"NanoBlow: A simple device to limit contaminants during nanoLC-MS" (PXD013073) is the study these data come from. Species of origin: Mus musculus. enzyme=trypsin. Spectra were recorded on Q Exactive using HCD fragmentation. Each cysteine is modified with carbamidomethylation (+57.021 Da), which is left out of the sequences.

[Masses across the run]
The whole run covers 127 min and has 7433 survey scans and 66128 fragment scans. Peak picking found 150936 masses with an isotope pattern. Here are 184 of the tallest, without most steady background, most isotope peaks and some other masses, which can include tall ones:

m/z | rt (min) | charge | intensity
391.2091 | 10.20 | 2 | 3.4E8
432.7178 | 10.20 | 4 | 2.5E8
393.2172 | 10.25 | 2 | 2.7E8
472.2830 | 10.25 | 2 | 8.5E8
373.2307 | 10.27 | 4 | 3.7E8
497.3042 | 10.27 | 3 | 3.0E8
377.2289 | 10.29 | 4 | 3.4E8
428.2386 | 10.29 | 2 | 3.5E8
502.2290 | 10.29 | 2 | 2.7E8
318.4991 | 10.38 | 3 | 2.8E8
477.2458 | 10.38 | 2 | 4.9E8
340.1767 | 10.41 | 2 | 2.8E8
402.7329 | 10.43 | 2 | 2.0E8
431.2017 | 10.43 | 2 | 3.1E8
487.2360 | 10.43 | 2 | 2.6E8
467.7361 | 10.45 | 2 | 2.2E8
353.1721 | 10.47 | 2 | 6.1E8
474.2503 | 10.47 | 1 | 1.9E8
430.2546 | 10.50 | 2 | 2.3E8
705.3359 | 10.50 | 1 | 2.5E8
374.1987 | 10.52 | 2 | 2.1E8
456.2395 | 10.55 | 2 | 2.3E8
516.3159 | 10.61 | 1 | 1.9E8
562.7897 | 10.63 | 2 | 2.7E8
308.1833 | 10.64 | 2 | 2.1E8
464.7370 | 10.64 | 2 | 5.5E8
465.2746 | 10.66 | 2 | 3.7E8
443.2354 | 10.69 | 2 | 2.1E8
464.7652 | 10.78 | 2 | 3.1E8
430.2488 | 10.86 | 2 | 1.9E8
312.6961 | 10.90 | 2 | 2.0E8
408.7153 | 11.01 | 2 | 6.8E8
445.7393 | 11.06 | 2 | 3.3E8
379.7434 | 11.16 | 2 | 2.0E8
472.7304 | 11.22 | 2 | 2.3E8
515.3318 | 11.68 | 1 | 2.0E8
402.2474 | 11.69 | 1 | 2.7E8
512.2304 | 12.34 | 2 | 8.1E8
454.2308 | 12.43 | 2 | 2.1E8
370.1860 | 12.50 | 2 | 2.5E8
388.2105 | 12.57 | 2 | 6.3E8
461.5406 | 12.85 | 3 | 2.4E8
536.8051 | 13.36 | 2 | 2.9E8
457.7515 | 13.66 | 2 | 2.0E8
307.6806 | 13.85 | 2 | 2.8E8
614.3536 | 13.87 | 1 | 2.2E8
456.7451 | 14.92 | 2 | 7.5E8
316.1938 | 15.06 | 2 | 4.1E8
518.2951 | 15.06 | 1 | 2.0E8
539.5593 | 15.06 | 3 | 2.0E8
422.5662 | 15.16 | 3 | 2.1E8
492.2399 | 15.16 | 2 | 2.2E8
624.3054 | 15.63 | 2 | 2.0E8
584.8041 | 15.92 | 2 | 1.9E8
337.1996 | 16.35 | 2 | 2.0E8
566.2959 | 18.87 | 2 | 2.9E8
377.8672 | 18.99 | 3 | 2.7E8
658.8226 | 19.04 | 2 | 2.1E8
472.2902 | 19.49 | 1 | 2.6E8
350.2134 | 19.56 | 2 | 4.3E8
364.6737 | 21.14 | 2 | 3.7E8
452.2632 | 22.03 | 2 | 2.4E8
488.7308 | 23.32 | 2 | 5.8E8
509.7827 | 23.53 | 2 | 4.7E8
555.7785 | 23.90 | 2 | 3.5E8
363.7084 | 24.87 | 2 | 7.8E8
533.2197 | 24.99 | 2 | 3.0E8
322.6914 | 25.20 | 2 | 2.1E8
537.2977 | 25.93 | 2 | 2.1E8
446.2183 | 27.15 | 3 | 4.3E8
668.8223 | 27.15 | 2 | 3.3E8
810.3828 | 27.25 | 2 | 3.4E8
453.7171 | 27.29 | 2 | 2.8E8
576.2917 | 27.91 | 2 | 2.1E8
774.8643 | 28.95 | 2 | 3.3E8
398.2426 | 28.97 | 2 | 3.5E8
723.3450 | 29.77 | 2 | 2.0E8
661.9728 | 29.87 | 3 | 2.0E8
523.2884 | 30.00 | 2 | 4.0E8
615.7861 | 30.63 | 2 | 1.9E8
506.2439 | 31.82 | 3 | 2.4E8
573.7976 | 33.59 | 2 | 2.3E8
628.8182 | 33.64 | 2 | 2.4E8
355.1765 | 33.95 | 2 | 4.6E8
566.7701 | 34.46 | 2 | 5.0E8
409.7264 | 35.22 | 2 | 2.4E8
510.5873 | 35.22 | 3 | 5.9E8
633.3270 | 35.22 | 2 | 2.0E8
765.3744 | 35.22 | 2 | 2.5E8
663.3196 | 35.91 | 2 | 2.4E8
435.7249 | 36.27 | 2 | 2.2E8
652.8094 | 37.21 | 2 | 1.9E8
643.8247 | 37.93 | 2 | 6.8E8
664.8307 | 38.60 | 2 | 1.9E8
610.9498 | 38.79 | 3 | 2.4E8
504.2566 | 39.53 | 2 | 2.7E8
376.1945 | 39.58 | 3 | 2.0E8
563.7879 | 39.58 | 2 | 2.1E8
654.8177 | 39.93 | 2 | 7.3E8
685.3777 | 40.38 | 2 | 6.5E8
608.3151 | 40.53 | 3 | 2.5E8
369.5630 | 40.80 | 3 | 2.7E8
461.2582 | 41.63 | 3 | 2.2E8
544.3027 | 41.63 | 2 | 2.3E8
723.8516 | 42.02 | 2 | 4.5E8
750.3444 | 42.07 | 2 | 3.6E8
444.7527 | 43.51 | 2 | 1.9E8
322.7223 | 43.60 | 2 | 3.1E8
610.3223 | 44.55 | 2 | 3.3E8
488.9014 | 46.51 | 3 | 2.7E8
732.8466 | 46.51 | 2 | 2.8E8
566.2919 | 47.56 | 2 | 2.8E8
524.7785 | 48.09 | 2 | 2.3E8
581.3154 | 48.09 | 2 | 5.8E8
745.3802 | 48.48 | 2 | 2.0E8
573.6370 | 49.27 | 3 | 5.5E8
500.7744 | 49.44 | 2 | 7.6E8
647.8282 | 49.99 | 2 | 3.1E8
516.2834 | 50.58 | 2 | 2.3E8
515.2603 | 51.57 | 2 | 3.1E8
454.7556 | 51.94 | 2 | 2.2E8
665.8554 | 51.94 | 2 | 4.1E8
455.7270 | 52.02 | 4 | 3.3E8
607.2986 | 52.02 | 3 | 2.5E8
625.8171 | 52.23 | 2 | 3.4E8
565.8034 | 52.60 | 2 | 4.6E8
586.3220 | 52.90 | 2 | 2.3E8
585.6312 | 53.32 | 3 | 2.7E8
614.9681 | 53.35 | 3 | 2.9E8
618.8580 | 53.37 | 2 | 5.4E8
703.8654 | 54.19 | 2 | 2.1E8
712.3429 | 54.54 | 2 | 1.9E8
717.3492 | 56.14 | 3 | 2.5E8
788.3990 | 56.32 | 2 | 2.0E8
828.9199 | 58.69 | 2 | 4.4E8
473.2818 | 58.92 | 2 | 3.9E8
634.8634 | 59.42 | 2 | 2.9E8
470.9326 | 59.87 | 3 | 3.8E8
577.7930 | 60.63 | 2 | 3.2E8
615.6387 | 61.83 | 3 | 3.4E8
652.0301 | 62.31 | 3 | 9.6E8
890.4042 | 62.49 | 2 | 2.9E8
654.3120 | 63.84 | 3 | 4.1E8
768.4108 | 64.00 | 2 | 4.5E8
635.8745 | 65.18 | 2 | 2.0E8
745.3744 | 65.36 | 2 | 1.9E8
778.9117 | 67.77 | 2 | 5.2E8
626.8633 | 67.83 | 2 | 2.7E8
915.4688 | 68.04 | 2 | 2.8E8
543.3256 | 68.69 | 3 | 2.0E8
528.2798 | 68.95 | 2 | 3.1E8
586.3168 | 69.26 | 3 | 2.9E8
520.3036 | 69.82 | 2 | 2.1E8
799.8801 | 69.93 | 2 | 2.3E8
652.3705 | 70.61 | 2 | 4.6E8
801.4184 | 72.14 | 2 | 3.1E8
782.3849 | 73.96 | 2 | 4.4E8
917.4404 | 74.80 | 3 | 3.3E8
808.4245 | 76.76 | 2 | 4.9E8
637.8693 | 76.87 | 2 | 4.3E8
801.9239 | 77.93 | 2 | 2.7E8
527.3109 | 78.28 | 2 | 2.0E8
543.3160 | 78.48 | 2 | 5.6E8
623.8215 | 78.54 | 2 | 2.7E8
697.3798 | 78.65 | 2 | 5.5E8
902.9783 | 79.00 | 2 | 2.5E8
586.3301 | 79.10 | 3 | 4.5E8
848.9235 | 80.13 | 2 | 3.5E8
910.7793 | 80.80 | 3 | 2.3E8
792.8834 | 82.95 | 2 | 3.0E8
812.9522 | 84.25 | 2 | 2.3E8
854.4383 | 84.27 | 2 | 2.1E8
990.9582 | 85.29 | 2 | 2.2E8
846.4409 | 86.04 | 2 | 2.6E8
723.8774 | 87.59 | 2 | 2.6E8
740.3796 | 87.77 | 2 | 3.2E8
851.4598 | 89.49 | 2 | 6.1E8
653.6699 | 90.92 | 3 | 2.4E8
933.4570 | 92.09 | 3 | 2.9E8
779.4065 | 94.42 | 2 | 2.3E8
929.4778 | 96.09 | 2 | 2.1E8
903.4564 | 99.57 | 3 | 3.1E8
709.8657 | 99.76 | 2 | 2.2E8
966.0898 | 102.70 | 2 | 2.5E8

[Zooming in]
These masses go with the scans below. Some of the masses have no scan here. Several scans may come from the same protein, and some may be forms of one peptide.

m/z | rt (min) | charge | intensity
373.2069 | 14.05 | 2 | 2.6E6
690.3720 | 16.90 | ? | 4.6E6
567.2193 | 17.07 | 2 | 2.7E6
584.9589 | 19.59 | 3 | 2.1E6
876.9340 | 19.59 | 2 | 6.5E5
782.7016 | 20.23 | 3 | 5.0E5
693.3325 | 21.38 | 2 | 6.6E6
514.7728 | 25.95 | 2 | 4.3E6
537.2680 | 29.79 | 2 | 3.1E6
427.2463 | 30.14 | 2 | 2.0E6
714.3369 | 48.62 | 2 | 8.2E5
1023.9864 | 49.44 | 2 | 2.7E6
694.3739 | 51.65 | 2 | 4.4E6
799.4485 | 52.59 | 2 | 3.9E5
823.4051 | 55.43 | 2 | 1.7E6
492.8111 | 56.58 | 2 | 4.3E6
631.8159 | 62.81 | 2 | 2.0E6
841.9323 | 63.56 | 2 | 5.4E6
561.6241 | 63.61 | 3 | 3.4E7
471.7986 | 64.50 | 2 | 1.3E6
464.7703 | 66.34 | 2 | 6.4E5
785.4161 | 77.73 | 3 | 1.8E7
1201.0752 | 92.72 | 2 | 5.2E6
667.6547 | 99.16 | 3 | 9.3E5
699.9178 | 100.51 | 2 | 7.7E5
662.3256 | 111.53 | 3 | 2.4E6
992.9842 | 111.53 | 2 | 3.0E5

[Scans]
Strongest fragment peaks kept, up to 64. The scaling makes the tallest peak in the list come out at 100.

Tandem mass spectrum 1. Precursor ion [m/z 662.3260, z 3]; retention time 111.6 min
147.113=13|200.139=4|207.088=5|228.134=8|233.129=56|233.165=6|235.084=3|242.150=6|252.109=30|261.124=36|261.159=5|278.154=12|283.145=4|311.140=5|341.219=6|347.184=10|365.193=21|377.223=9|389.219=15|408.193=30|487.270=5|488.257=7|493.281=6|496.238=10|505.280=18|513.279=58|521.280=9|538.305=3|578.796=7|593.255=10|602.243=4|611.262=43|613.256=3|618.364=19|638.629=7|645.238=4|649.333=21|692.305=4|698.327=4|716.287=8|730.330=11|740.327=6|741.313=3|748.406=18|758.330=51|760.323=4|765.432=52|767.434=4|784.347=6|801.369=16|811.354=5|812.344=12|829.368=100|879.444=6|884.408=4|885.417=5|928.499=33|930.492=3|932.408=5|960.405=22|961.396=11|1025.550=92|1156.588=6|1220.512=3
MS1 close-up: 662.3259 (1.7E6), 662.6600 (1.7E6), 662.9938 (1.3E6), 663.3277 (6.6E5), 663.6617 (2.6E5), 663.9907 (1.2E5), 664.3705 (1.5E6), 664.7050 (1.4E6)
Best hit: HNIMDFAMPYFIQVMK, 99%
Protein: Clathrin heavy chain 1 (Cltc, Q68FD5)
Marked peaks: 147.113 -> y1, 200.139 -> internal NI-28, 228.134 -> internal NI, 233.165 -> internal FI-28, 235.084 -> b2-17, 242.150 -> internal IQ, 252.109 -> b2, 261.124 -> y2-17, 261.159 -> internal FI, 278.154 -> y2, 283.145 -> internal YF-28, 311.140 -> internal YF, 341.219 -> internal IQV, 347.184 -> b3-18, 365.193 -> b3, 377.223 -> y3, 389.219 -> internal FIQ, 408.193 -> internal PYF, 487.270 -> y4-18, 488.257 -> y4-17, 496.238 -> b4, 505.280 -> y4, 513.279 -> y8^2, 521.280 -> internal PYFI, 578.796 -> y9^2, 593.255 -> b5-18, 611.262 -> b5, 618.364 -> y5, 649.333 -> internal PYFIQ, 730.330 -> a6, 740.327 -> b6-18, 748.406 -> y6-17, 758.330 -> b6, 765.432 -> y6, 801.369 -> a7, 811.354 -> b7-18, 812.344 -> b7-17, 829.368 -> b7, 928.499 -> y7, 932.408 -> a8, 960.405 -> b8, 1025.550 -> y8, 1156.588 -> y9, 1220.512 -> b10

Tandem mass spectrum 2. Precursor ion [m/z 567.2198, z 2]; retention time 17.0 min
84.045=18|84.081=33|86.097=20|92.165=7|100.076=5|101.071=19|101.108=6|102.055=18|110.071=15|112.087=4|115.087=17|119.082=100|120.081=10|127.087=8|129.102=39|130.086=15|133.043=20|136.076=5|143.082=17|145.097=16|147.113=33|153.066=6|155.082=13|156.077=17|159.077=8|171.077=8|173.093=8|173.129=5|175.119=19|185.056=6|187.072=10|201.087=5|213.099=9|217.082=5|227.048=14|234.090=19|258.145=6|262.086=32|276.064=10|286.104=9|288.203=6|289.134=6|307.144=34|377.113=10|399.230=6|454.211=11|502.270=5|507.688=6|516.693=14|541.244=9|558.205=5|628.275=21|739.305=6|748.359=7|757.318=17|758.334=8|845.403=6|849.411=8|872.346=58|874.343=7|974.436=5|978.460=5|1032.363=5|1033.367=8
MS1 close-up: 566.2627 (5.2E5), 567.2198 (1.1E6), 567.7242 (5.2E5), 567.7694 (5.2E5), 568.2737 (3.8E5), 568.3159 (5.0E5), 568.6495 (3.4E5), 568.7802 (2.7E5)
Best hit: TCDESSFCK, 99%
Protein: Neutral alpha-glucosidase AB (Ganab, Q8BHN3)
Marked peaks: 84.045 -> imm E-18, 84.081 -> imm K-17, 101.108 -> imm K, 102.055 -> imm E, 120.081 -> imm F, 129.102 -> y1-18, 130.086 -> y1-17, 133.043 -> imm C(cam), 147.113 -> y1, 234.090 -> a2, 262.086 -> b2, 289.134 -> y2-18, 307.144 -> y2, 377.113 -> b3, 454.211 -> y3, 507.688 -> y8-18^2, 516.693 -> y8^2, 541.244 -> y4, 558.205 -> precursor-18^2, 628.275 -> y5, 739.305 -> y6-18, 757.318 -> y6, 872.346 -> y7

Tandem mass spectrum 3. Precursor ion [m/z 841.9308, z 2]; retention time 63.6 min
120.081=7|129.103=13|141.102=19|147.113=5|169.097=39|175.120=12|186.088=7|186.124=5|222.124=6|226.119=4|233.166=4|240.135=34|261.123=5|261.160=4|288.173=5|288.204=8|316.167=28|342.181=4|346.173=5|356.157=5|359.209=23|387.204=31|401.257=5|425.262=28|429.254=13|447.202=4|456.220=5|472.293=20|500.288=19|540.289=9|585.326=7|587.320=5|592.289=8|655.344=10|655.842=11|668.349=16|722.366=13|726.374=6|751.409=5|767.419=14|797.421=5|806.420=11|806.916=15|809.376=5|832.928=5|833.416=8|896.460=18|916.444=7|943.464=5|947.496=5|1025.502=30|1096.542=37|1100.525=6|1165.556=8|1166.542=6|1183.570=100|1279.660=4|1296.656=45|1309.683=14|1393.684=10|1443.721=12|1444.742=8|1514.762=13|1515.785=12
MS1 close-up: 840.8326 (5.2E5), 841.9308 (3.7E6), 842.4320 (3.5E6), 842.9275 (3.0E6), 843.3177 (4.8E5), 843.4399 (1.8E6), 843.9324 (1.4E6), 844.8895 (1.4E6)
Best hit: APAFLSAEEVQDHLR, 99%
Protein: Ketimine reductase mu-crystallin (Crym, O54983)
Marked peaks: 120.081 -> imm F, 141.102 -> a2, 169.097 -> b2, 175.120 -> y1, 222.124 -> b3-18, 233.166 -> internal FL-28, 240.135 -> b3, 261.160 -> internal FL, 288.204 -> y2, 316.167 -> internal PAF, 359.209 -> a4, 387.204 -> b4, 425.262 -> y3, 429.254 -> internal PAFL, 472.293 -> a5, 500.288 -> b5, 540.289 -> y4, 587.320 -> b6, 592.289 -> y10^2, 668.349 -> y5, 722.366 -> y12^2, 767.419 -> y6, 832.928 -> precursor-18^2, 833.416 -> precursor-17^2, 896.460 -> y7, 916.444 -> b9, 1025.502 -> y8, 1096.542 -> y9, 1165.556 -> y10-18, 1166.542 -> y10-17, 1183.570 -> y10, 1296.656 -> y11, 1443.721 -> y12, 1514.762 -> y13

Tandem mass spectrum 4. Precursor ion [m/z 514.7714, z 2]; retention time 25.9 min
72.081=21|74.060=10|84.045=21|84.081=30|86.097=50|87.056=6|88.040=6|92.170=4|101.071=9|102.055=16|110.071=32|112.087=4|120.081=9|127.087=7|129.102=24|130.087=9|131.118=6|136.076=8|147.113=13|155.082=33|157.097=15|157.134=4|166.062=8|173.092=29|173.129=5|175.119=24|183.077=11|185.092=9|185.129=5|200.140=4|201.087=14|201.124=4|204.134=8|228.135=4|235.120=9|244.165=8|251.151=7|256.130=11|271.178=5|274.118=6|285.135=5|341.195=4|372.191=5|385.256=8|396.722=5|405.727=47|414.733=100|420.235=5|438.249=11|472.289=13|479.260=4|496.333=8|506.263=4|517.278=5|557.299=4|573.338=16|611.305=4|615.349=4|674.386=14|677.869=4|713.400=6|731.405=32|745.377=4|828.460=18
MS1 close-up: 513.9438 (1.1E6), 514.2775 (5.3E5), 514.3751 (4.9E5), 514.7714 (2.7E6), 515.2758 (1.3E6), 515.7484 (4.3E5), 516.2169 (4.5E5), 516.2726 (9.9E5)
Best hit: EAPGTTSPLR, 99%
Protein: RasGAP-activating-like protein 1 (Rasal1, Q9Z268)
Marked peaks: 74.060 -> imm T, 84.045 -> imm E-18, 86.097 -> imm L/I, 102.055 -> a1, 112.087 -> imm R-17, 127.087 -> internal PG-28, 155.082 -> internal PG, 157.097 -> internal SP-28, 173.092 -> a2, 175.119 -> y1, 183.077 -> b2-18, 185.092 -> internal SP, 201.087 -> b2, 256.130 -> internal PGT, 271.178 -> y2-17, 385.256 -> y3, 405.727 -> y8-18^2, 414.733 -> y8^2, 472.289 -> y4, 506.263 -> precursor-17^2, 573.338 -> y5, 674.386 -> y6, 713.400 -> y7-18, 731.405 -> y7, 828.460 -> y8

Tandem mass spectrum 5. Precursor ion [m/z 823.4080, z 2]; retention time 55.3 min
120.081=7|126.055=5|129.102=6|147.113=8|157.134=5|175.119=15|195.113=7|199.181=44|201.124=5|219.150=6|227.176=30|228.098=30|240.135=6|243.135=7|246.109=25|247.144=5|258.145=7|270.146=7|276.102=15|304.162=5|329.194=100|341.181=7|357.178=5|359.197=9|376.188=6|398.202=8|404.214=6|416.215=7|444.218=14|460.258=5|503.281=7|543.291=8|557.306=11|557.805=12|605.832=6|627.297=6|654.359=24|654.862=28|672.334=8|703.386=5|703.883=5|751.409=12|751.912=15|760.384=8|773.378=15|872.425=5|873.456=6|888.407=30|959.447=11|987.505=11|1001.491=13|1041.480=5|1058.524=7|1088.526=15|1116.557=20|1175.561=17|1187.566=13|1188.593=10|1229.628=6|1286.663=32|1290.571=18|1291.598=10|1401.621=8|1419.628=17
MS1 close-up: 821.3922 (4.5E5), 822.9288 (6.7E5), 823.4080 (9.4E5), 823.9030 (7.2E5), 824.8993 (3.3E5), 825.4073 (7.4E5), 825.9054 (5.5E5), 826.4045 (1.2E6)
Best hit: LLEDSSLDTEVDPGR, 99%
Protein: RasGAP-activating-like protein 1 (Rasal1, Q9Z268)
Marked peaks: 175.119 -> y1, 199.181 -> a2, 201.124 -> internal SL, 227.176 -> b2, 243.135 -> internal LE, 329.194 -> y3, 444.218 -> y4, 543.291 -> y5, 627.297 -> b6-18, 672.334 -> y6, 773.378 -> y7, 888.407 -> y8, 1001.491 -> y9, 1088.526 -> y10, 1175.561 -> y11, 1290.571 -> y12, 1401.621 -> y13-18, 1419.628 -> y13
Further peaks fit a co-eluting peptide: SSAIGIENIQEVQEK, charge 2, m/z 822.93; its peaks: 147.113 -> y1, 246.109 -> b3, 404.214 -> y3, 416.215 -> b5, 503.281 -> y4, 760.384 -> y6, 1116.557 -> y9, 1286.663 -> y11

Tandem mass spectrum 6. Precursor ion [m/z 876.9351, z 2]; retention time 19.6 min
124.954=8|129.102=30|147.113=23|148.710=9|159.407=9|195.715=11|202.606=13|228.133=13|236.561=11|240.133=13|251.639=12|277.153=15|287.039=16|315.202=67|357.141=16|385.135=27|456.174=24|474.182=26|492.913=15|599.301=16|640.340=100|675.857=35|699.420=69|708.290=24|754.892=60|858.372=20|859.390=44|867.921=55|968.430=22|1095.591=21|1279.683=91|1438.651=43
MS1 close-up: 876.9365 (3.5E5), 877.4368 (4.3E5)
Best hit: EN(deam)SAAPSPGRPQSASPAK, 90%
Protein: Paralemmin-1 (Palm, Q9Z0P4)
Marked peaks: 129.102 -> y1-18, 147.113 -> y1, 240.133 -> internal AAP, 315.202 -> y3, 385.135 -> b4-18, 456.174 -> b5-18, 474.182 -> b5, 640.340 -> y13^2, 675.857 -> y14^2, 754.892 -> y16^2, 867.921 -> precursor-18^2, 1095.591 -> y11, 1438.651 -> b15

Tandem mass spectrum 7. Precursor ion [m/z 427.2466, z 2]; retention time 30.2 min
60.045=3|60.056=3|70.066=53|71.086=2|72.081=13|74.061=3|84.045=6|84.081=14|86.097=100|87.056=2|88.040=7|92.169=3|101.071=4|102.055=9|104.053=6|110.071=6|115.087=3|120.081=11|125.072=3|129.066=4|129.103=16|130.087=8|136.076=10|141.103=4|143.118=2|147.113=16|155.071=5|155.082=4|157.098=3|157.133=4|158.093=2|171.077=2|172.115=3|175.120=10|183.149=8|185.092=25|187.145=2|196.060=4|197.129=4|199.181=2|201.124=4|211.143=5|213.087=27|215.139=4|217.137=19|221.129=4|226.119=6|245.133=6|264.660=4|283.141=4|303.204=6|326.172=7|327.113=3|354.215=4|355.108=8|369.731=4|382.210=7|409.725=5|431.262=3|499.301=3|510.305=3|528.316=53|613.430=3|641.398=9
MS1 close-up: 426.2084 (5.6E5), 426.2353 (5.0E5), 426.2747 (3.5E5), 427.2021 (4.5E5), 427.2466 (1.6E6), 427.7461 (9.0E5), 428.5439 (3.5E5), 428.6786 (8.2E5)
Best hit: DPLPQGVK, 99%
Protein: Paralemmin-1 (Palm, Q9Z0P4)
Marked peaks: 70.066 -> imm P, 72.081 -> imm V, 84.045 -> imm Q-17, 84.081 -> imm K-17, 86.097 -> imm L/I, 88.040 -> a1, 101.071 -> imm Q, 129.103 -> y1-18, 130.087 -> y1-17, 147.113 -> y1, 157.098 -> internal GV, 183.149 -> internal PL-28, 185.092 -> a2, 211.143 -> internal PL, 213.087 -> b2, 226.119 -> internal PQ, 264.660 -> y5^2, 283.141 -> internal PQG, 303.204 -> y3, 326.172 -> b3, 369.731 -> y7^2, 382.210 -> internal PQGV, 431.262 -> y4, 528.316 -> y5, 641.398 -> y6

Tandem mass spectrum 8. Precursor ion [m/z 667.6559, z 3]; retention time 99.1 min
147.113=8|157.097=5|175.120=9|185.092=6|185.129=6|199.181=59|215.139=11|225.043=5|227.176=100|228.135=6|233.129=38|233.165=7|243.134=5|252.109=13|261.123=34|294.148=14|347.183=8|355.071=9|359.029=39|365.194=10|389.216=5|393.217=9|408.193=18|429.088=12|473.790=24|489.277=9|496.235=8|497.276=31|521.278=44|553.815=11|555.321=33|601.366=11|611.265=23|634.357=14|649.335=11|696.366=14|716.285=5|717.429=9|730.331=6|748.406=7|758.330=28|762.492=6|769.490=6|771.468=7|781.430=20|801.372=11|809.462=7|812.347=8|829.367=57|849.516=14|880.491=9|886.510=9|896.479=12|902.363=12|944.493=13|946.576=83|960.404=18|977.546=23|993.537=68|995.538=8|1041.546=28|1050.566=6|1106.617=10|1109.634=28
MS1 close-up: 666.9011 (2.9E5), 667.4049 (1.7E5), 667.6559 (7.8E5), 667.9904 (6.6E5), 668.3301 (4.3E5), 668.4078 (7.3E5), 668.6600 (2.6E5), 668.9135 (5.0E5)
Compared with scan 1, the neutral mass is about 15.99 Da heavier. The peaks in common include scan 1's b2, b3, b4, b5, b6, b7, b8 and y1. Shifted by that mass: that scan's y2 to 294.148, y3 to 393.217, y4 to 521.278, y5 to 634.357, y6 to 781.430.
Best hit: HNIMDFAMPYFIQVM(ox)K, 99%
Protein: Clathrin heavy chain 1 (Cltc, Q68FD5)
Marked peaks: 147.113 -> y1, 252.109 -> b2, 294.148 -> y2, 347.183 -> b3-18, 365.194 -> b3, 389.216 -> internal FIQ, 393.217 -> y3, 408.193 -> internal PYF, 496.235 -> b4, 521.278 -> y4, 611.265 -> b5, 634.357 -> y5, 649.335 -> internal PYFIQ, 717.429 -> y6-64, 730.331 -> a6, 748.406 -> internal PYFIQV, 758.330 -> b6, 781.430 -> y6, 801.372 -> a7, 812.347 -> b7-17, 829.367 -> b7, 880.491 -> y7-64, 944.493 -> y7, 960.404 -> b8, 977.546 -> y8-64, 1041.546 -> y8
Further peaks fit a co-eluting peptide: ILYPSTLFLLR, charge 2, m/z 668.41; its peaks: 175.120 -> y1, 227.176 -> b2, 762.492 -> y6, 849.516 -> y7, 946.576 -> y8, 1109.634 -> y9

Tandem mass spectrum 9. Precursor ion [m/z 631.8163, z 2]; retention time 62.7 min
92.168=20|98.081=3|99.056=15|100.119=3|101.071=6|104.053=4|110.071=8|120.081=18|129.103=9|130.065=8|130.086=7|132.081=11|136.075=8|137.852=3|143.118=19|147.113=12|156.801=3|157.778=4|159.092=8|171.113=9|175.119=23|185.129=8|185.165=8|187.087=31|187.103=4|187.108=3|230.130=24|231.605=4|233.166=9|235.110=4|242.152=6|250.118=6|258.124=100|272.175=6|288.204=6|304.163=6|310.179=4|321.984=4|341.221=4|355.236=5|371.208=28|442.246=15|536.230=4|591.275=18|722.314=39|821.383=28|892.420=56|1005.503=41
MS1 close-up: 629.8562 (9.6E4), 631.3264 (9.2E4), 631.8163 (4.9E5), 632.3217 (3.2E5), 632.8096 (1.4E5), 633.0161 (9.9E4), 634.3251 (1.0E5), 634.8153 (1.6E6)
Best hit: AWIAVMSEAER, 99%
Protein: Protein kinase C and casein kinase substrate in neurons protein 2 (Pacsin2, Q9WVE8)
Marked peaks: 104.053 -> imm M, 143.118 -> internal AV-28, 159.092 -> imm W, 171.113 -> internal AV, 175.119 -> y1, 185.129 -> internal IA, 230.130 -> a2, 258.124 -> b2, 304.163 -> y2, 371.208 -> b3, 442.246 -> b4, 591.275 -> y5, 722.314 -> y6, 821.383 -> y7, 892.420 -> y8, 1005.503 -> y9

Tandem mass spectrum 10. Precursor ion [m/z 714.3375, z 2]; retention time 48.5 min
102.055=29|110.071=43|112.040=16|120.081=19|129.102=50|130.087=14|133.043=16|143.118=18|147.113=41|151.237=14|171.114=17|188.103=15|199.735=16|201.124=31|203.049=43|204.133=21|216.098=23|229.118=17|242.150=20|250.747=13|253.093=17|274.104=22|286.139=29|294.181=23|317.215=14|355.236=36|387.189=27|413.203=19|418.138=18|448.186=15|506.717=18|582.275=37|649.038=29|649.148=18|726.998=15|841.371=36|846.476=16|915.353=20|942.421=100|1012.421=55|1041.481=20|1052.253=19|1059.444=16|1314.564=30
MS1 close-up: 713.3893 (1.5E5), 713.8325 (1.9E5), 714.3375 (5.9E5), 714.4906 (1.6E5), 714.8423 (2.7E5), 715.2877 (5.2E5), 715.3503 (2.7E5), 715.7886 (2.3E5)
Best hit: IGDTVTCVCQFK, 99%
Protein: Tomoregulin-2 (Tmeff2, Q9QYM9)
Marked peaks: 120.081 -> imm F, 129.102 -> y1-18, 130.087 -> y1-17, 133.043 -> imm C(cam), 143.118 -> a2, 147.113 -> y1, 171.114 -> b2, 274.104 -> internal GDT, 286.139 -> b3, 294.181 -> y2, 387.189 -> b4, 582.275 -> y4, 841.371 -> y6, 942.421 -> y7, 1041.481 -> y8, 1314.564 -> y11

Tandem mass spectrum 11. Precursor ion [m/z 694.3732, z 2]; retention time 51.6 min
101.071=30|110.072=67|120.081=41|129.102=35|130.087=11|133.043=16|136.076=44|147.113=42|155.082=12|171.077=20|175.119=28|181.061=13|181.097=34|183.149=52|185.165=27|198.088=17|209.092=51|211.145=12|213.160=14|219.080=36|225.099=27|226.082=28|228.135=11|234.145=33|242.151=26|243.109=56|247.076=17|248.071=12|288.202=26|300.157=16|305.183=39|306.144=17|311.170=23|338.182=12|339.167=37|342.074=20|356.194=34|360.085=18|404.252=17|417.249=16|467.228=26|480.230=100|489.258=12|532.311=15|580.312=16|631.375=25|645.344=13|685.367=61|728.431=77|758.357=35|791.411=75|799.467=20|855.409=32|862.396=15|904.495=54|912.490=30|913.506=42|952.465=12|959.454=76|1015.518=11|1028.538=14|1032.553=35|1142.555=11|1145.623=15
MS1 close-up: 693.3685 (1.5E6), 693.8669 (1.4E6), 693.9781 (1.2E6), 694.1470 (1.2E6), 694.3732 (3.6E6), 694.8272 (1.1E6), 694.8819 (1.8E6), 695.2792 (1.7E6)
Best hit: QNLQICVQVASK, 99%
Protein: Clathrin heavy chain 1 (Cltc, Q68FD5)
Marked peaks: 101.071 -> a1, 129.102 -> y1-18, 130.087 -> y1-17, 133.043 -> imm C(cam), 147.113 -> y1, 225.099 -> b2-18, 226.082 -> b2-17, 234.145 -> y2, 243.109 -> b2, 305.183 -> y3, 338.182 -> b3-18, 339.167 -> b3-17, 356.194 -> b3, 404.252 -> y4, 467.228 -> b4-17, 532.311 -> y5, 580.312 -> b5-17, 631.375 -> y6, 685.367 -> precursor-18^2, 791.411 -> y7, 904.495 -> y8, 1015.518 -> y9-17, 1032.553 -> y9

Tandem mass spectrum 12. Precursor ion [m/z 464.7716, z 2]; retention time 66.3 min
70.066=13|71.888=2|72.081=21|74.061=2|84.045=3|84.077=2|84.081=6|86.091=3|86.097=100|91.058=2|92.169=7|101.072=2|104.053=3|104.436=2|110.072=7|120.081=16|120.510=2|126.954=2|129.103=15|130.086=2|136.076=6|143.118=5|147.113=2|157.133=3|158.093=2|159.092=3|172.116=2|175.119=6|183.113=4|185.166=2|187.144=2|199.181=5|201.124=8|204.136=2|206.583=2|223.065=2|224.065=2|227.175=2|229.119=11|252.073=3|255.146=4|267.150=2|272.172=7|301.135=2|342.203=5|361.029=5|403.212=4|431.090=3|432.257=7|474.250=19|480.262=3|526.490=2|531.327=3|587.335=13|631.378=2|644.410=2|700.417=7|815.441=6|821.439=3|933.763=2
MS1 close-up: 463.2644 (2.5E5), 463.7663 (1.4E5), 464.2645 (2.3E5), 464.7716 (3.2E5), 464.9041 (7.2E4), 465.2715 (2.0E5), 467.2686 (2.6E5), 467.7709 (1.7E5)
Best hit: LDILAMPR, 99%
Protein: Centrosomal protein of 170 kDa protein B (Cep170b, Q80U49)
Marked peaks: 70.066 -> imm P, 86.097 -> imm L/I, 104.053 -> imm M, 158.093 -> y1-17, 175.119 -> y1, 199.181 -> internal IL-28, 201.124 -> a2, 227.175 -> internal IL, 229.119 -> b2, 255.146 -> y2-17, 272.172 -> y2, 342.203 -> b3, 403.212 -> y3, 474.250 -> y4, 587.335 -> y5, 700.417 -> y6, 815.441 -> y7

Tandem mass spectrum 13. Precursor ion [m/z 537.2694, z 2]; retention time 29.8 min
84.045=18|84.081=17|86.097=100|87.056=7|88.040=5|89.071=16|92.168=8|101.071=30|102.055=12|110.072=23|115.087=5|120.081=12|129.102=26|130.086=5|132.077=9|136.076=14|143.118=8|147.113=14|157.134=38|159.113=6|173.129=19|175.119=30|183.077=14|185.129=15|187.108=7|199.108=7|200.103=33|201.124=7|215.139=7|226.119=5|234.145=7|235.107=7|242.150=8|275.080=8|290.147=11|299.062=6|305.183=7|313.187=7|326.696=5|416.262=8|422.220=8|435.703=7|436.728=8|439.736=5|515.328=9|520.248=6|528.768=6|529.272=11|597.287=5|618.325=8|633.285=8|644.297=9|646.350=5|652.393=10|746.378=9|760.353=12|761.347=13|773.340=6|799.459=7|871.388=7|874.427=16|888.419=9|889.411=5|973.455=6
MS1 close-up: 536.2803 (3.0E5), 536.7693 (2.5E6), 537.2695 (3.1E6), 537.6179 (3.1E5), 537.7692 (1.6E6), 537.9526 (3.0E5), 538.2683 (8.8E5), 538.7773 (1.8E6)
Best hit: NCFHVAAVR, 90%
Protein: N-terminal EF-hand calcium-binding protein 2 (Necab2, Q91ZP9)
Marked peaks: 87.056 -> a1, 110.072 -> imm H, 120.081 -> imm F, 175.119 -> y1, 275.080 -> b2, 326.696 -> y6^2, 416.262 -> y4, 515.328 -> y5, 652.393 -> y6, 799.459 -> y7
Further peaks fit a co-eluting peptide: ALQYEYASK, charge 2, m/z 536.77; its peaks: 147.113 -> y1, 185.129 -> b2, 234.145 -> y2, 305.183 -> y3, 313.187 -> b3, 597.287 -> y5, 760.353 -> y6

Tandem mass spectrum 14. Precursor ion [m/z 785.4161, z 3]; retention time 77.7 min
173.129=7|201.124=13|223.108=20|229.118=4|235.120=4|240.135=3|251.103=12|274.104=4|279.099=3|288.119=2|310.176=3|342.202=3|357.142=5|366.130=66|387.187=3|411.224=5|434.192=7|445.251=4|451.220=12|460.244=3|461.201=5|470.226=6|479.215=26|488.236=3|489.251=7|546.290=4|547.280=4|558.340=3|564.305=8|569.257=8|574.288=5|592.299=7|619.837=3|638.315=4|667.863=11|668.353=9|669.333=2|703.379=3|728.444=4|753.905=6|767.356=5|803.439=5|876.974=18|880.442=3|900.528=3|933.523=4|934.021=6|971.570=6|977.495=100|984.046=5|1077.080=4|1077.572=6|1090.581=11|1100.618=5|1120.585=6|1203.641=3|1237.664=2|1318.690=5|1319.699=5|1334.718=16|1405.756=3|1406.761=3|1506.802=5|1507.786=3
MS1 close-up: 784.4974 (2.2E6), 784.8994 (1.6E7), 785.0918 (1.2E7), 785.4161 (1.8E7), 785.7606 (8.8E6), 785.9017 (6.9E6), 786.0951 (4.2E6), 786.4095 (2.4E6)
Best hit: ISGETIFVTAPHEATAGIIGVNR at M+1, 75%
Protein: Clathrin heavy chain 1 (Cltc, Q68FD5), if the peptide is right
Marked peaks: 173.129 -> a2, 201.124 -> b2, 240.135 -> b3-18, 274.104 -> internal SGE, 288.119 -> internal GET, 387.187 -> b4, 445.251 -> y4, 460.244 -> a5, 470.226 -> b5-18, 488.236 -> b5, 558.340 -> y5, 667.863 -> y13^2, 703.379 -> y14^2, 728.444 -> y7, 753.905 -> y15^2, 803.439 -> y16^2, 876.974 -> y17^2, 900.528 -> y9, 933.523 -> y18^2, 934.021 -> y18^2 13C, 971.570 -> y10, 984.046 -> y19^2, 1077.080 -> y21^2, 1100.618 -> y11, 1120.585 -> y22^2, 1237.664 -> y12, 1334.718 -> y13, 1405.756 -> y14, 1406.761 -> y14 13C, 1506.802 -> y15

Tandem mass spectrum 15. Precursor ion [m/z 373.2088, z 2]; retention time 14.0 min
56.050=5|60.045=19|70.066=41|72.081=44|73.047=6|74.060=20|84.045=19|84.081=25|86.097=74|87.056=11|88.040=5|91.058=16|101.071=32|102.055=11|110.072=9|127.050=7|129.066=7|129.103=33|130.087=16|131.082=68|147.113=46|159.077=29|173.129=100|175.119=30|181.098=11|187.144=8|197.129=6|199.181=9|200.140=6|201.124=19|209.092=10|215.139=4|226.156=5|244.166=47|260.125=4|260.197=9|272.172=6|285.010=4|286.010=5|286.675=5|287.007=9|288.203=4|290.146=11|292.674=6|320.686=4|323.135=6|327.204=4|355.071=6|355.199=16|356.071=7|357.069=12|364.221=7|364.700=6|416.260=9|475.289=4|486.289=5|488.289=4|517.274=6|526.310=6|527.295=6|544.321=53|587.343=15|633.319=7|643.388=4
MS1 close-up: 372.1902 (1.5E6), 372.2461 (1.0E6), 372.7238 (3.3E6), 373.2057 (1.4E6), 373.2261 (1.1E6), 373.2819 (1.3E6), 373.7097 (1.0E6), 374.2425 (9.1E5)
Best hit: SATIEPK, 85%
Protein: Gamma-aminobutyric acid receptor subunit alpha-1 (Gabra1, P62812)
Marked peaks: 60.045 -> a1, 70.066 -> imm P, 74.060 -> imm T, 84.045 -> imm E-18, 84.081 -> imm K-17, 86.097 -> imm L/I, 102.055 -> imm E, 129.103 -> y1-18, 130.087 -> y1-17, 131.082 -> a2, 147.113 -> y1, 159.077 -> b2, 226.156 -> y2-18, 244.166 -> y2, 260.125 -> b3, 320.686 -> y6-18^2, 355.199 -> b4-18, 364.700 -> precursor-17^2, 486.289 -> y4, 587.343 -> y5

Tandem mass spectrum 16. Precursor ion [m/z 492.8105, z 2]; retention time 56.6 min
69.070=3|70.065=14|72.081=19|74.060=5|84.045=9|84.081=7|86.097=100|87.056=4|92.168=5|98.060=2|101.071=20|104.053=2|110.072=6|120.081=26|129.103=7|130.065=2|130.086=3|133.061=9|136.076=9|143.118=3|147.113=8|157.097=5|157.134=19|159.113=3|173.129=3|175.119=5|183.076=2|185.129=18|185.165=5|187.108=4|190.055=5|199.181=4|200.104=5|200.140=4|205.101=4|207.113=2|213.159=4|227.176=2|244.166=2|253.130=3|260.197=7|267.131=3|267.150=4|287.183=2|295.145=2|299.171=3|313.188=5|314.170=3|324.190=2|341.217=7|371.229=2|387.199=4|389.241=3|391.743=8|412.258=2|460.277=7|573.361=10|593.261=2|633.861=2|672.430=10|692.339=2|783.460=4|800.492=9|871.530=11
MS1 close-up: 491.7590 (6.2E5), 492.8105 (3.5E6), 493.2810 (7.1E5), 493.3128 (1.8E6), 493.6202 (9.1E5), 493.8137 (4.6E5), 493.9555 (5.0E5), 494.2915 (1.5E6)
Best hit: IAQVLAELK, 99%
Protein: AP-2 complex subunit beta (Ap2b1, Q9DBG3) (or a close relative)
Marked peaks: 72.081 -> imm V, 84.045 -> imm E-18, 84.081 -> imm K-17, 86.097 -> imm L/I, 101.071 -> imm Q, 129.103 -> y1-18, 130.086 -> y1-17, 147.113 -> y1, 157.134 -> a2, 185.129 -> b2, 185.165 -> internal VL-28, 200.104 -> internal AQ, 213.159 -> internal VL, 260.197 -> y2, 287.183 -> y5^2, 299.171 -> internal AQV, 313.188 -> b3, 314.170 -> internal LAE, 341.217 -> internal QVL, 371.229 -> y3-18, 389.241 -> y3, 391.743 -> y7-18^2, 412.258 -> b4, 460.277 -> y4, 573.361 -> y5, 672.430 -> y6, 783.460 -> y7-17, 800.492 -> y7, 871.530 -> y8

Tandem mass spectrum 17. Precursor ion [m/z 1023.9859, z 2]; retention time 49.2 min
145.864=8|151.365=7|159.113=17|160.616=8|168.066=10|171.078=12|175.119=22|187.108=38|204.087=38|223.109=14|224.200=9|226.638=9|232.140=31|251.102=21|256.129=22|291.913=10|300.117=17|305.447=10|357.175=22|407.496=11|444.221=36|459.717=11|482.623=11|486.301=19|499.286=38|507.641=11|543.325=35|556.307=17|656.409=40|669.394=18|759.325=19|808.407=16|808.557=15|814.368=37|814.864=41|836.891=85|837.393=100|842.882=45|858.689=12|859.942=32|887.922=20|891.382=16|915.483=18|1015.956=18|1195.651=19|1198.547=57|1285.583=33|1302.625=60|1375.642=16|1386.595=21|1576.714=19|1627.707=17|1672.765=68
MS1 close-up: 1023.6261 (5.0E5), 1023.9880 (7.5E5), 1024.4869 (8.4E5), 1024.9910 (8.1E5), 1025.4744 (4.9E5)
Best hit: SVSTPSDAGSQDSGDLGPLTR, 90%
Protein: Cytoplasmic dynein 1 intermediate chain 1 (Dync1i1, O88485)
Marked peaks: 159.113 -> a2, 175.119 -> y1, 187.108 -> b2, 256.129 -> b3-18, 300.117 -> internal PSD, 357.175 -> b4-18, 486.301 -> y4, 543.325 -> y5, 656.409 -> y6, 836.891 -> y17^2, 837.393 -> y17^2 13C, 915.483 -> y9, 1285.583 -> y13-17, 1302.625 -> y13, 1672.765 -> y17

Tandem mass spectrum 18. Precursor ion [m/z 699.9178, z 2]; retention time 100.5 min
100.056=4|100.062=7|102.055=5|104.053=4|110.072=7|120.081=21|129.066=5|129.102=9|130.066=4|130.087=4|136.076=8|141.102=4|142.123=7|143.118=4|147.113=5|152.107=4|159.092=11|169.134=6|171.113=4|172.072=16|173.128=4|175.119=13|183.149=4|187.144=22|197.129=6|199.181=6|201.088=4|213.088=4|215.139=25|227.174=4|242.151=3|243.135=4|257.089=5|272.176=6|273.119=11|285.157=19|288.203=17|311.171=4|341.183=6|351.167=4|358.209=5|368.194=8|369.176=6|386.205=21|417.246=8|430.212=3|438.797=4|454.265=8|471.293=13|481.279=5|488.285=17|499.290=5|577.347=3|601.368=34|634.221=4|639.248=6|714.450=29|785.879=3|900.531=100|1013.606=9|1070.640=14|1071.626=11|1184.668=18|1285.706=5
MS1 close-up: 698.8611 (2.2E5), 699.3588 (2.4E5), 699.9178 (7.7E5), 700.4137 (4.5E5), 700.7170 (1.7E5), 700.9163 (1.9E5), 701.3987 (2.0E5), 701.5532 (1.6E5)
Best hit: LTNGIWILAELR, 99%
Protein: AP-2 complex subunit beta (Ap2b1, Q9DBG3)
Marked peaks: 102.055 -> imm E, 143.118 -> internal GI-28, 159.092 -> imm W, 171.113 -> internal GI, 172.072 -> internal NG, 175.119 -> y1, 187.144 -> a2, 197.129 -> b2-18, 199.181 -> internal IL-28, 201.088 -> internal AE, 215.139 -> b2, 227.174 -> internal IL, 243.135 -> internal EL, 273.119 -> internal TNG, 285.157 -> internal NGI, 288.203 -> y2, 311.171 -> b3-18, 358.209 -> a4, 368.194 -> b4-18, 369.176 -> b4-17, 386.205 -> b4, 417.246 -> y3, 471.293 -> a5, 481.279 -> b5-18, 488.285 -> y4, 499.290 -> b5, 601.368 -> y5, 714.450 -> y6, 900.531 -> y7, 1013.606 -> y8, 1070.640 -> y9, 1184.668 -> y10

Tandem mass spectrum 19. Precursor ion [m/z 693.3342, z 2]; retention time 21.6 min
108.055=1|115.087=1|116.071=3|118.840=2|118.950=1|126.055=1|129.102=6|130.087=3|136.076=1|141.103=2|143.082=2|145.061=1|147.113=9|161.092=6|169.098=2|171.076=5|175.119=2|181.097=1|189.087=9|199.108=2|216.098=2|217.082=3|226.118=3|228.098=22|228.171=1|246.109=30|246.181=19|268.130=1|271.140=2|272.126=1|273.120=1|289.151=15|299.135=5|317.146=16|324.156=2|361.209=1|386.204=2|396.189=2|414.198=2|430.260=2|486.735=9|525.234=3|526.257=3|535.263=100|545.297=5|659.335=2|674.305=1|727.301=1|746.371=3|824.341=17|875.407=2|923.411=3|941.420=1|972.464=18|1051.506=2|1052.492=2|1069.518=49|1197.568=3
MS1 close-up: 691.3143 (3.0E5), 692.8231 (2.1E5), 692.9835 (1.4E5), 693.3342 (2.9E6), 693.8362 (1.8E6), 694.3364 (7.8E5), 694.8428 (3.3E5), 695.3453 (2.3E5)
Best hit: TSGAPPESNPSDVK, 99%
Protein: Neurofascin (Nfasc, Q810U3)
Marked peaks: 129.102 -> y1-18, 130.087 -> y1-17, 141.103 -> internal AP-28, 145.061 -> internal SG, 147.113 -> y1, 161.092 -> a2, 169.098 -> internal AP, 171.076 -> b2-18, 189.087 -> b2, 216.098 -> internal SGA, 217.082 -> internal ES, 226.118 -> internal GAP, 228.098 -> b3-18, 228.171 -> y2-18, 246.109 -> b3, 246.181 -> y2, 289.151 -> a4, 299.135 -> b4-18, 317.146 -> b4, 324.156 -> internal PPE, 361.209 -> y3, 386.204 -> a5, 396.189 -> b5-18, 414.198 -> b5, 486.735 -> y9^2, 525.234 -> internal PPESN, 526.257 -> y10-18^2, 535.263 -> y10^2, 545.297 -> y5, 659.335 -> y6, 746.371 -> y7, 824.341 -> b9-17, 875.407 -> y8, 972.464 -> y9, 1051.506 -> y10-18, 1052.492 -> y10-17, 1069.518 -> y10, 1197.568 -> y12

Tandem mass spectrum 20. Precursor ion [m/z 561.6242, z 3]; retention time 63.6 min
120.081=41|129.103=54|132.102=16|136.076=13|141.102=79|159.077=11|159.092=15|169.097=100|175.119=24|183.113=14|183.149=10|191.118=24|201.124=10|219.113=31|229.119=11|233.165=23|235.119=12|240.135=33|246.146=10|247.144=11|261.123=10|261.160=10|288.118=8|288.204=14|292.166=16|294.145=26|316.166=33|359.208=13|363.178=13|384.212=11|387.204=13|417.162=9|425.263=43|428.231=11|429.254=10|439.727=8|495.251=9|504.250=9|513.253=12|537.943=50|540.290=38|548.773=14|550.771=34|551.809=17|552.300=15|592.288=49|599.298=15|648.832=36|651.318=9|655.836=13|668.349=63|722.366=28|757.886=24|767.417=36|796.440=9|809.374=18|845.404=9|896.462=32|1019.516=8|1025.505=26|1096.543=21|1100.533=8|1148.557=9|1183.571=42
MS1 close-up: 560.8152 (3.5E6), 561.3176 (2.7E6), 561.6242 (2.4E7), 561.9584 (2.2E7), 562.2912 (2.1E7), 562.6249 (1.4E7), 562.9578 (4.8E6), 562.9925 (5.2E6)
Same neutral mass as scan 3, in a different charge state and at about the same time. The peaks in common include that scan's y5, y6, y7, y8, y9, y10, y10^2 and y12^2.
Best hit: APAFLSAEEVQDHLR, 99%
Protein: Ketimine reductase mu-crystallin (Crym, O54983)
Marked peaks: 120.081 -> imm F, 141.102 -> a2, 159.077 -> internal SA, 169.097 -> b2, 175.119 -> y1, 183.113 -> internal LS-18, 191.118 -> internal AF-28, 201.124 -> internal LS, 219.113 -> internal AF, 229.119 -> internal EV, 233.165 -> internal FL-28, 240.135 -> b3, 261.160 -> internal FL, 288.118 -> internal SAE, 288.204 -> y2, 316.166 -> internal PAF, 359.208 -> a4, 384.212 -> y6^2, 387.204 -> b4, 417.162 -> internal SAEE, 425.263 -> y3, 429.254 -> internal PAFL, 439.727 -> y7-18^2, 504.250 -> y8-18^2, 513.253 -> y8^2, 537.943 -> y14^3, 540.290 -> y4, 548.773 -> y9^2, 592.288 -> y10^2, 648.832 -> y11^2, 651.318 -> y5-17, 668.349 -> y5, 722.366 -> y12^2, 757.886 -> y13^2, 767.417 -> y6, 896.462 -> y7, 1025.505 -> y8, 1096.543 -> y9, 1183.571 -> y10

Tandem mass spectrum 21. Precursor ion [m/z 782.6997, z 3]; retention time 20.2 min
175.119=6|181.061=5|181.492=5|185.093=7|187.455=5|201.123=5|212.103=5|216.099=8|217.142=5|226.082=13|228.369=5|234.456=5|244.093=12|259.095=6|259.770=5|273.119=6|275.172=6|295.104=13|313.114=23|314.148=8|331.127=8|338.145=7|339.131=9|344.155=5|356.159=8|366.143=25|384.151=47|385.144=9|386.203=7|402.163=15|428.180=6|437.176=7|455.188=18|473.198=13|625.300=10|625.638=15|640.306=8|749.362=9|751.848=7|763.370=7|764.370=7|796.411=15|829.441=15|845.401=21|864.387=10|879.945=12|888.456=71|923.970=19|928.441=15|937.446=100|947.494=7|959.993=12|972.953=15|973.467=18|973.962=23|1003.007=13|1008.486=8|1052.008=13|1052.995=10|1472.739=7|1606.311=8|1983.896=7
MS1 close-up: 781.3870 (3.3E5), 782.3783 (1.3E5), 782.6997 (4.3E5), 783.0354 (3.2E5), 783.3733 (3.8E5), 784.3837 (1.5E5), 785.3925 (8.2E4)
Best hit: ENSAAPSPGRPQSAS(ph)PAKEEQK, 85%
Protein: Paralemmin-1 (Palm, Q9Z0P4)
Marked peaks: 185.093 -> internal PS, 216.099 -> a2, 226.082 -> b2-18, 244.093 -> b2, 259.095 -> internal EE, 273.119 -> internal NSA, 275.172 -> y2, 313.114 -> b3-18, 331.127 -> b3, 344.155 -> internal NSAA, 384.151 -> b4-18, 386.203 -> y3-18, 402.163 -> b4, 455.188 -> b5-18, 473.198 -> b5, 640.306 -> b13^2, 796.411 -> y15-98^2, 829.441 -> y7, 845.401 -> y15^2, 888.456 -> y17-98^2, 923.970 -> y18-98^2, 928.441 -> y17-18^2, 937.446 -> y17^2, 972.953 -> y18^2, 1003.007 -> y20-98^2, 1008.486 -> y19^2, 1052.008 -> y20^2

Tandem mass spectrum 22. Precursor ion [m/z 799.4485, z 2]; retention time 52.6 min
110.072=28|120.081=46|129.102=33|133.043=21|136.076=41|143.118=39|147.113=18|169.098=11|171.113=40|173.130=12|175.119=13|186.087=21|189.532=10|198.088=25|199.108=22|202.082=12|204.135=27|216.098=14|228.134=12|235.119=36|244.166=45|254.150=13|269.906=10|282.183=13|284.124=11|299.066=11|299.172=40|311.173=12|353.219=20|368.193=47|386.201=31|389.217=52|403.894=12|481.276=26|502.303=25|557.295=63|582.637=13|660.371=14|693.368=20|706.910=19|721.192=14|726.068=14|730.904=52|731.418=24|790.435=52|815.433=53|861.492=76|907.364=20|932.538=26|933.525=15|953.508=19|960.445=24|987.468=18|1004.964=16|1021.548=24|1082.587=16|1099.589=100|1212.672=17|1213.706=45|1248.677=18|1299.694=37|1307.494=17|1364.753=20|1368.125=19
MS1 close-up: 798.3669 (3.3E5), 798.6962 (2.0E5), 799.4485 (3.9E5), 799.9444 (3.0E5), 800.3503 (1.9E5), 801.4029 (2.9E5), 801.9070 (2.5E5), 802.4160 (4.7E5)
Best hit: AVQSIGNLGQQLGQGK, 90%
Protein: RasGAP-activating-like protein 1 (Rasal1, Q9Z268)
Marked peaks: 129.102 -> y1-18, 143.118 -> a2, 147.113 -> y1, 171.113 -> b2, 204.135 -> y2, 299.172 -> b3, 368.193 -> b4-18, 386.201 -> b4, 389.217 -> y4, 481.276 -> b5-18, 502.303 -> y5, 790.435 -> precursor-18^2, 815.433 -> y8, 1099.589 -> y11, 1212.672 -> y12, 1248.677 -> b13-18, 1299.694 -> y13

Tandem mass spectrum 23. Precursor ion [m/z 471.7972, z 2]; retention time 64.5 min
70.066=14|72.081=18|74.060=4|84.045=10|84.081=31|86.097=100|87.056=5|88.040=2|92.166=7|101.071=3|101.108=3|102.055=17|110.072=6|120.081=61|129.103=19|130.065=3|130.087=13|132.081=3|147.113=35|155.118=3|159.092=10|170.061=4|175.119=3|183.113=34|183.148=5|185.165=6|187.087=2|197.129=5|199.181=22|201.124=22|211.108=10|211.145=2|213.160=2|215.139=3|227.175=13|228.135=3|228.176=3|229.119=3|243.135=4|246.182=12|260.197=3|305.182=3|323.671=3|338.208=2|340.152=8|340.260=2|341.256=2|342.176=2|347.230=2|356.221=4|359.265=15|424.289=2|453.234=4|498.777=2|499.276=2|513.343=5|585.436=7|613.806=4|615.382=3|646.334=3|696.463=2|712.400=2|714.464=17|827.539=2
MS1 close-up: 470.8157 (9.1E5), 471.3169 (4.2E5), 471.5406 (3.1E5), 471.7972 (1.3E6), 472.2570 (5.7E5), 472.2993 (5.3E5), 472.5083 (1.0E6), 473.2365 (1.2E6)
Best hit: EVELILVK, 98%
Protein: Sodium-dependent dopamine transporter (Slc6a3, Q61327)
Marked peaks: 72.081 -> imm V, 84.045 -> imm E-18, 84.081 -> imm K-17, 86.097 -> imm L/I, 101.108 -> imm K, 102.055 -> a1, 129.103 -> y1-18, 130.087 -> y1-17, 147.113 -> y1, 185.165 -> internal LV-28, 199.181 -> internal LI-28, 201.124 -> a2, 211.108 -> b2-18, 213.160 -> internal LV, 215.139 -> internal EL-28, 227.175 -> internal LI, 229.119 -> b2, 243.135 -> internal EL, 246.182 -> y2, 338.208 -> internal ELI-18, 340.152 -> b3-18, 340.260 -> internal LIL, 341.256 -> y3-18, 356.221 -> internal ELI, 359.265 -> y3, 453.234 -> b4-18, 585.436 -> y5, 696.463 -> y6-18

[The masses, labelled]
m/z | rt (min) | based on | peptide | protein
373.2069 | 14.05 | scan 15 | SATIEPK | Gabra1
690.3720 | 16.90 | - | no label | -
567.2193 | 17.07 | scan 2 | TCDESSFCK | Ganab
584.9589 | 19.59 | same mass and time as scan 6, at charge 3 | EN(deam)SAAPSPGRPQSASPAK | Palm
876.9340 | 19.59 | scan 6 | EN(deam)SAAPSPGRPQSASPAK | Palm
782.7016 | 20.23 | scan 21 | ENSAAPSPGRPQSAS(ph)PAKEEQK | Palm
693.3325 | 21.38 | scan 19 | TSGAPPESNPSDVK | Nfasc
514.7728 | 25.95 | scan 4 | EAPGTTSPLR | Rasal1
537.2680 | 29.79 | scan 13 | NCFHVAAVR | Necab2
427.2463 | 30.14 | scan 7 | DPLPQGVK | Palm
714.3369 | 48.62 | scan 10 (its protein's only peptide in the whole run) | IGDTVTCVCQFK | Tmeff2 (rests on one peptide)
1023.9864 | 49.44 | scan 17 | SVSTPSDAGSQDSGDLGPLTR | Dync1i1
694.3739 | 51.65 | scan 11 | QNLQICVQVASK | Cltc
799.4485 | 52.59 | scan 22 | AVQSIGNLGQQLGQGK | Rasal1
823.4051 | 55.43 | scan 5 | LLEDSSLDTEVDPGR | Rasal1
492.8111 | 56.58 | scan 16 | IAQVLAELK | Ap2b1 (or a close relative)
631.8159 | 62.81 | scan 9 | AWIAVMSEAER | Pacsin2
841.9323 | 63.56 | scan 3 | APAFLSAEEVQDHLR | Crym
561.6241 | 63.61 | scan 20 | APAFLSAEEVQDHLR | Crym
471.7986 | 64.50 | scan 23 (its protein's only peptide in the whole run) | EVELILVK | Slc6a3 (rests on one peptide)
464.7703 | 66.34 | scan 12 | LDILAMPR | Cep170b
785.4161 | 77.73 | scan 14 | ISGETIFVTAPHEATAGIIGVNR at M+1 (uncertain) | Cltc, if the peptide is right
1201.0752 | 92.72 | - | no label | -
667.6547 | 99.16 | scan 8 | HNIMDFAMPYFIQVM(ox)K | Cltc
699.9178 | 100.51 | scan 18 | LTNGIWILAELR | Ap2b1
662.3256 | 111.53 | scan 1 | HNIMDFAMPYFIQVMK | Cltc
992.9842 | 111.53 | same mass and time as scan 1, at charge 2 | HNIMDFAMPYFIQVMK | Cltc

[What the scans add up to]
- Scans 1, 8 and 11: 2 peptides of Clathrin heavy chain 1 (Cltc, Q68FD5). These scans cover residues 677-688 and 1589-1604 of its 1675 residues. Scan 14 may belong here too.
- Scans 4, 5 and 22: 3 peptides of RasGAP-activating-like protein 1 (Rasal1, Q9Z268). These scans cover residues 188-197, 504-519 and 744-758 of its 799 residues.
- Scans 6, 7 and 21: 3 peptides of Paralemmin-1 (Palm, Q9Z0P4). These scans cover residues 110-131 and 196-203 of its 383 residues.
- Scans 16 and 18: 2 peptides of AP-2 complex subunit beta (Ap2b1, Q9DBG3). These scans cover residues 351-359 and 893-904 of its 937 residues. 1 of the peptides could also come from a close relative.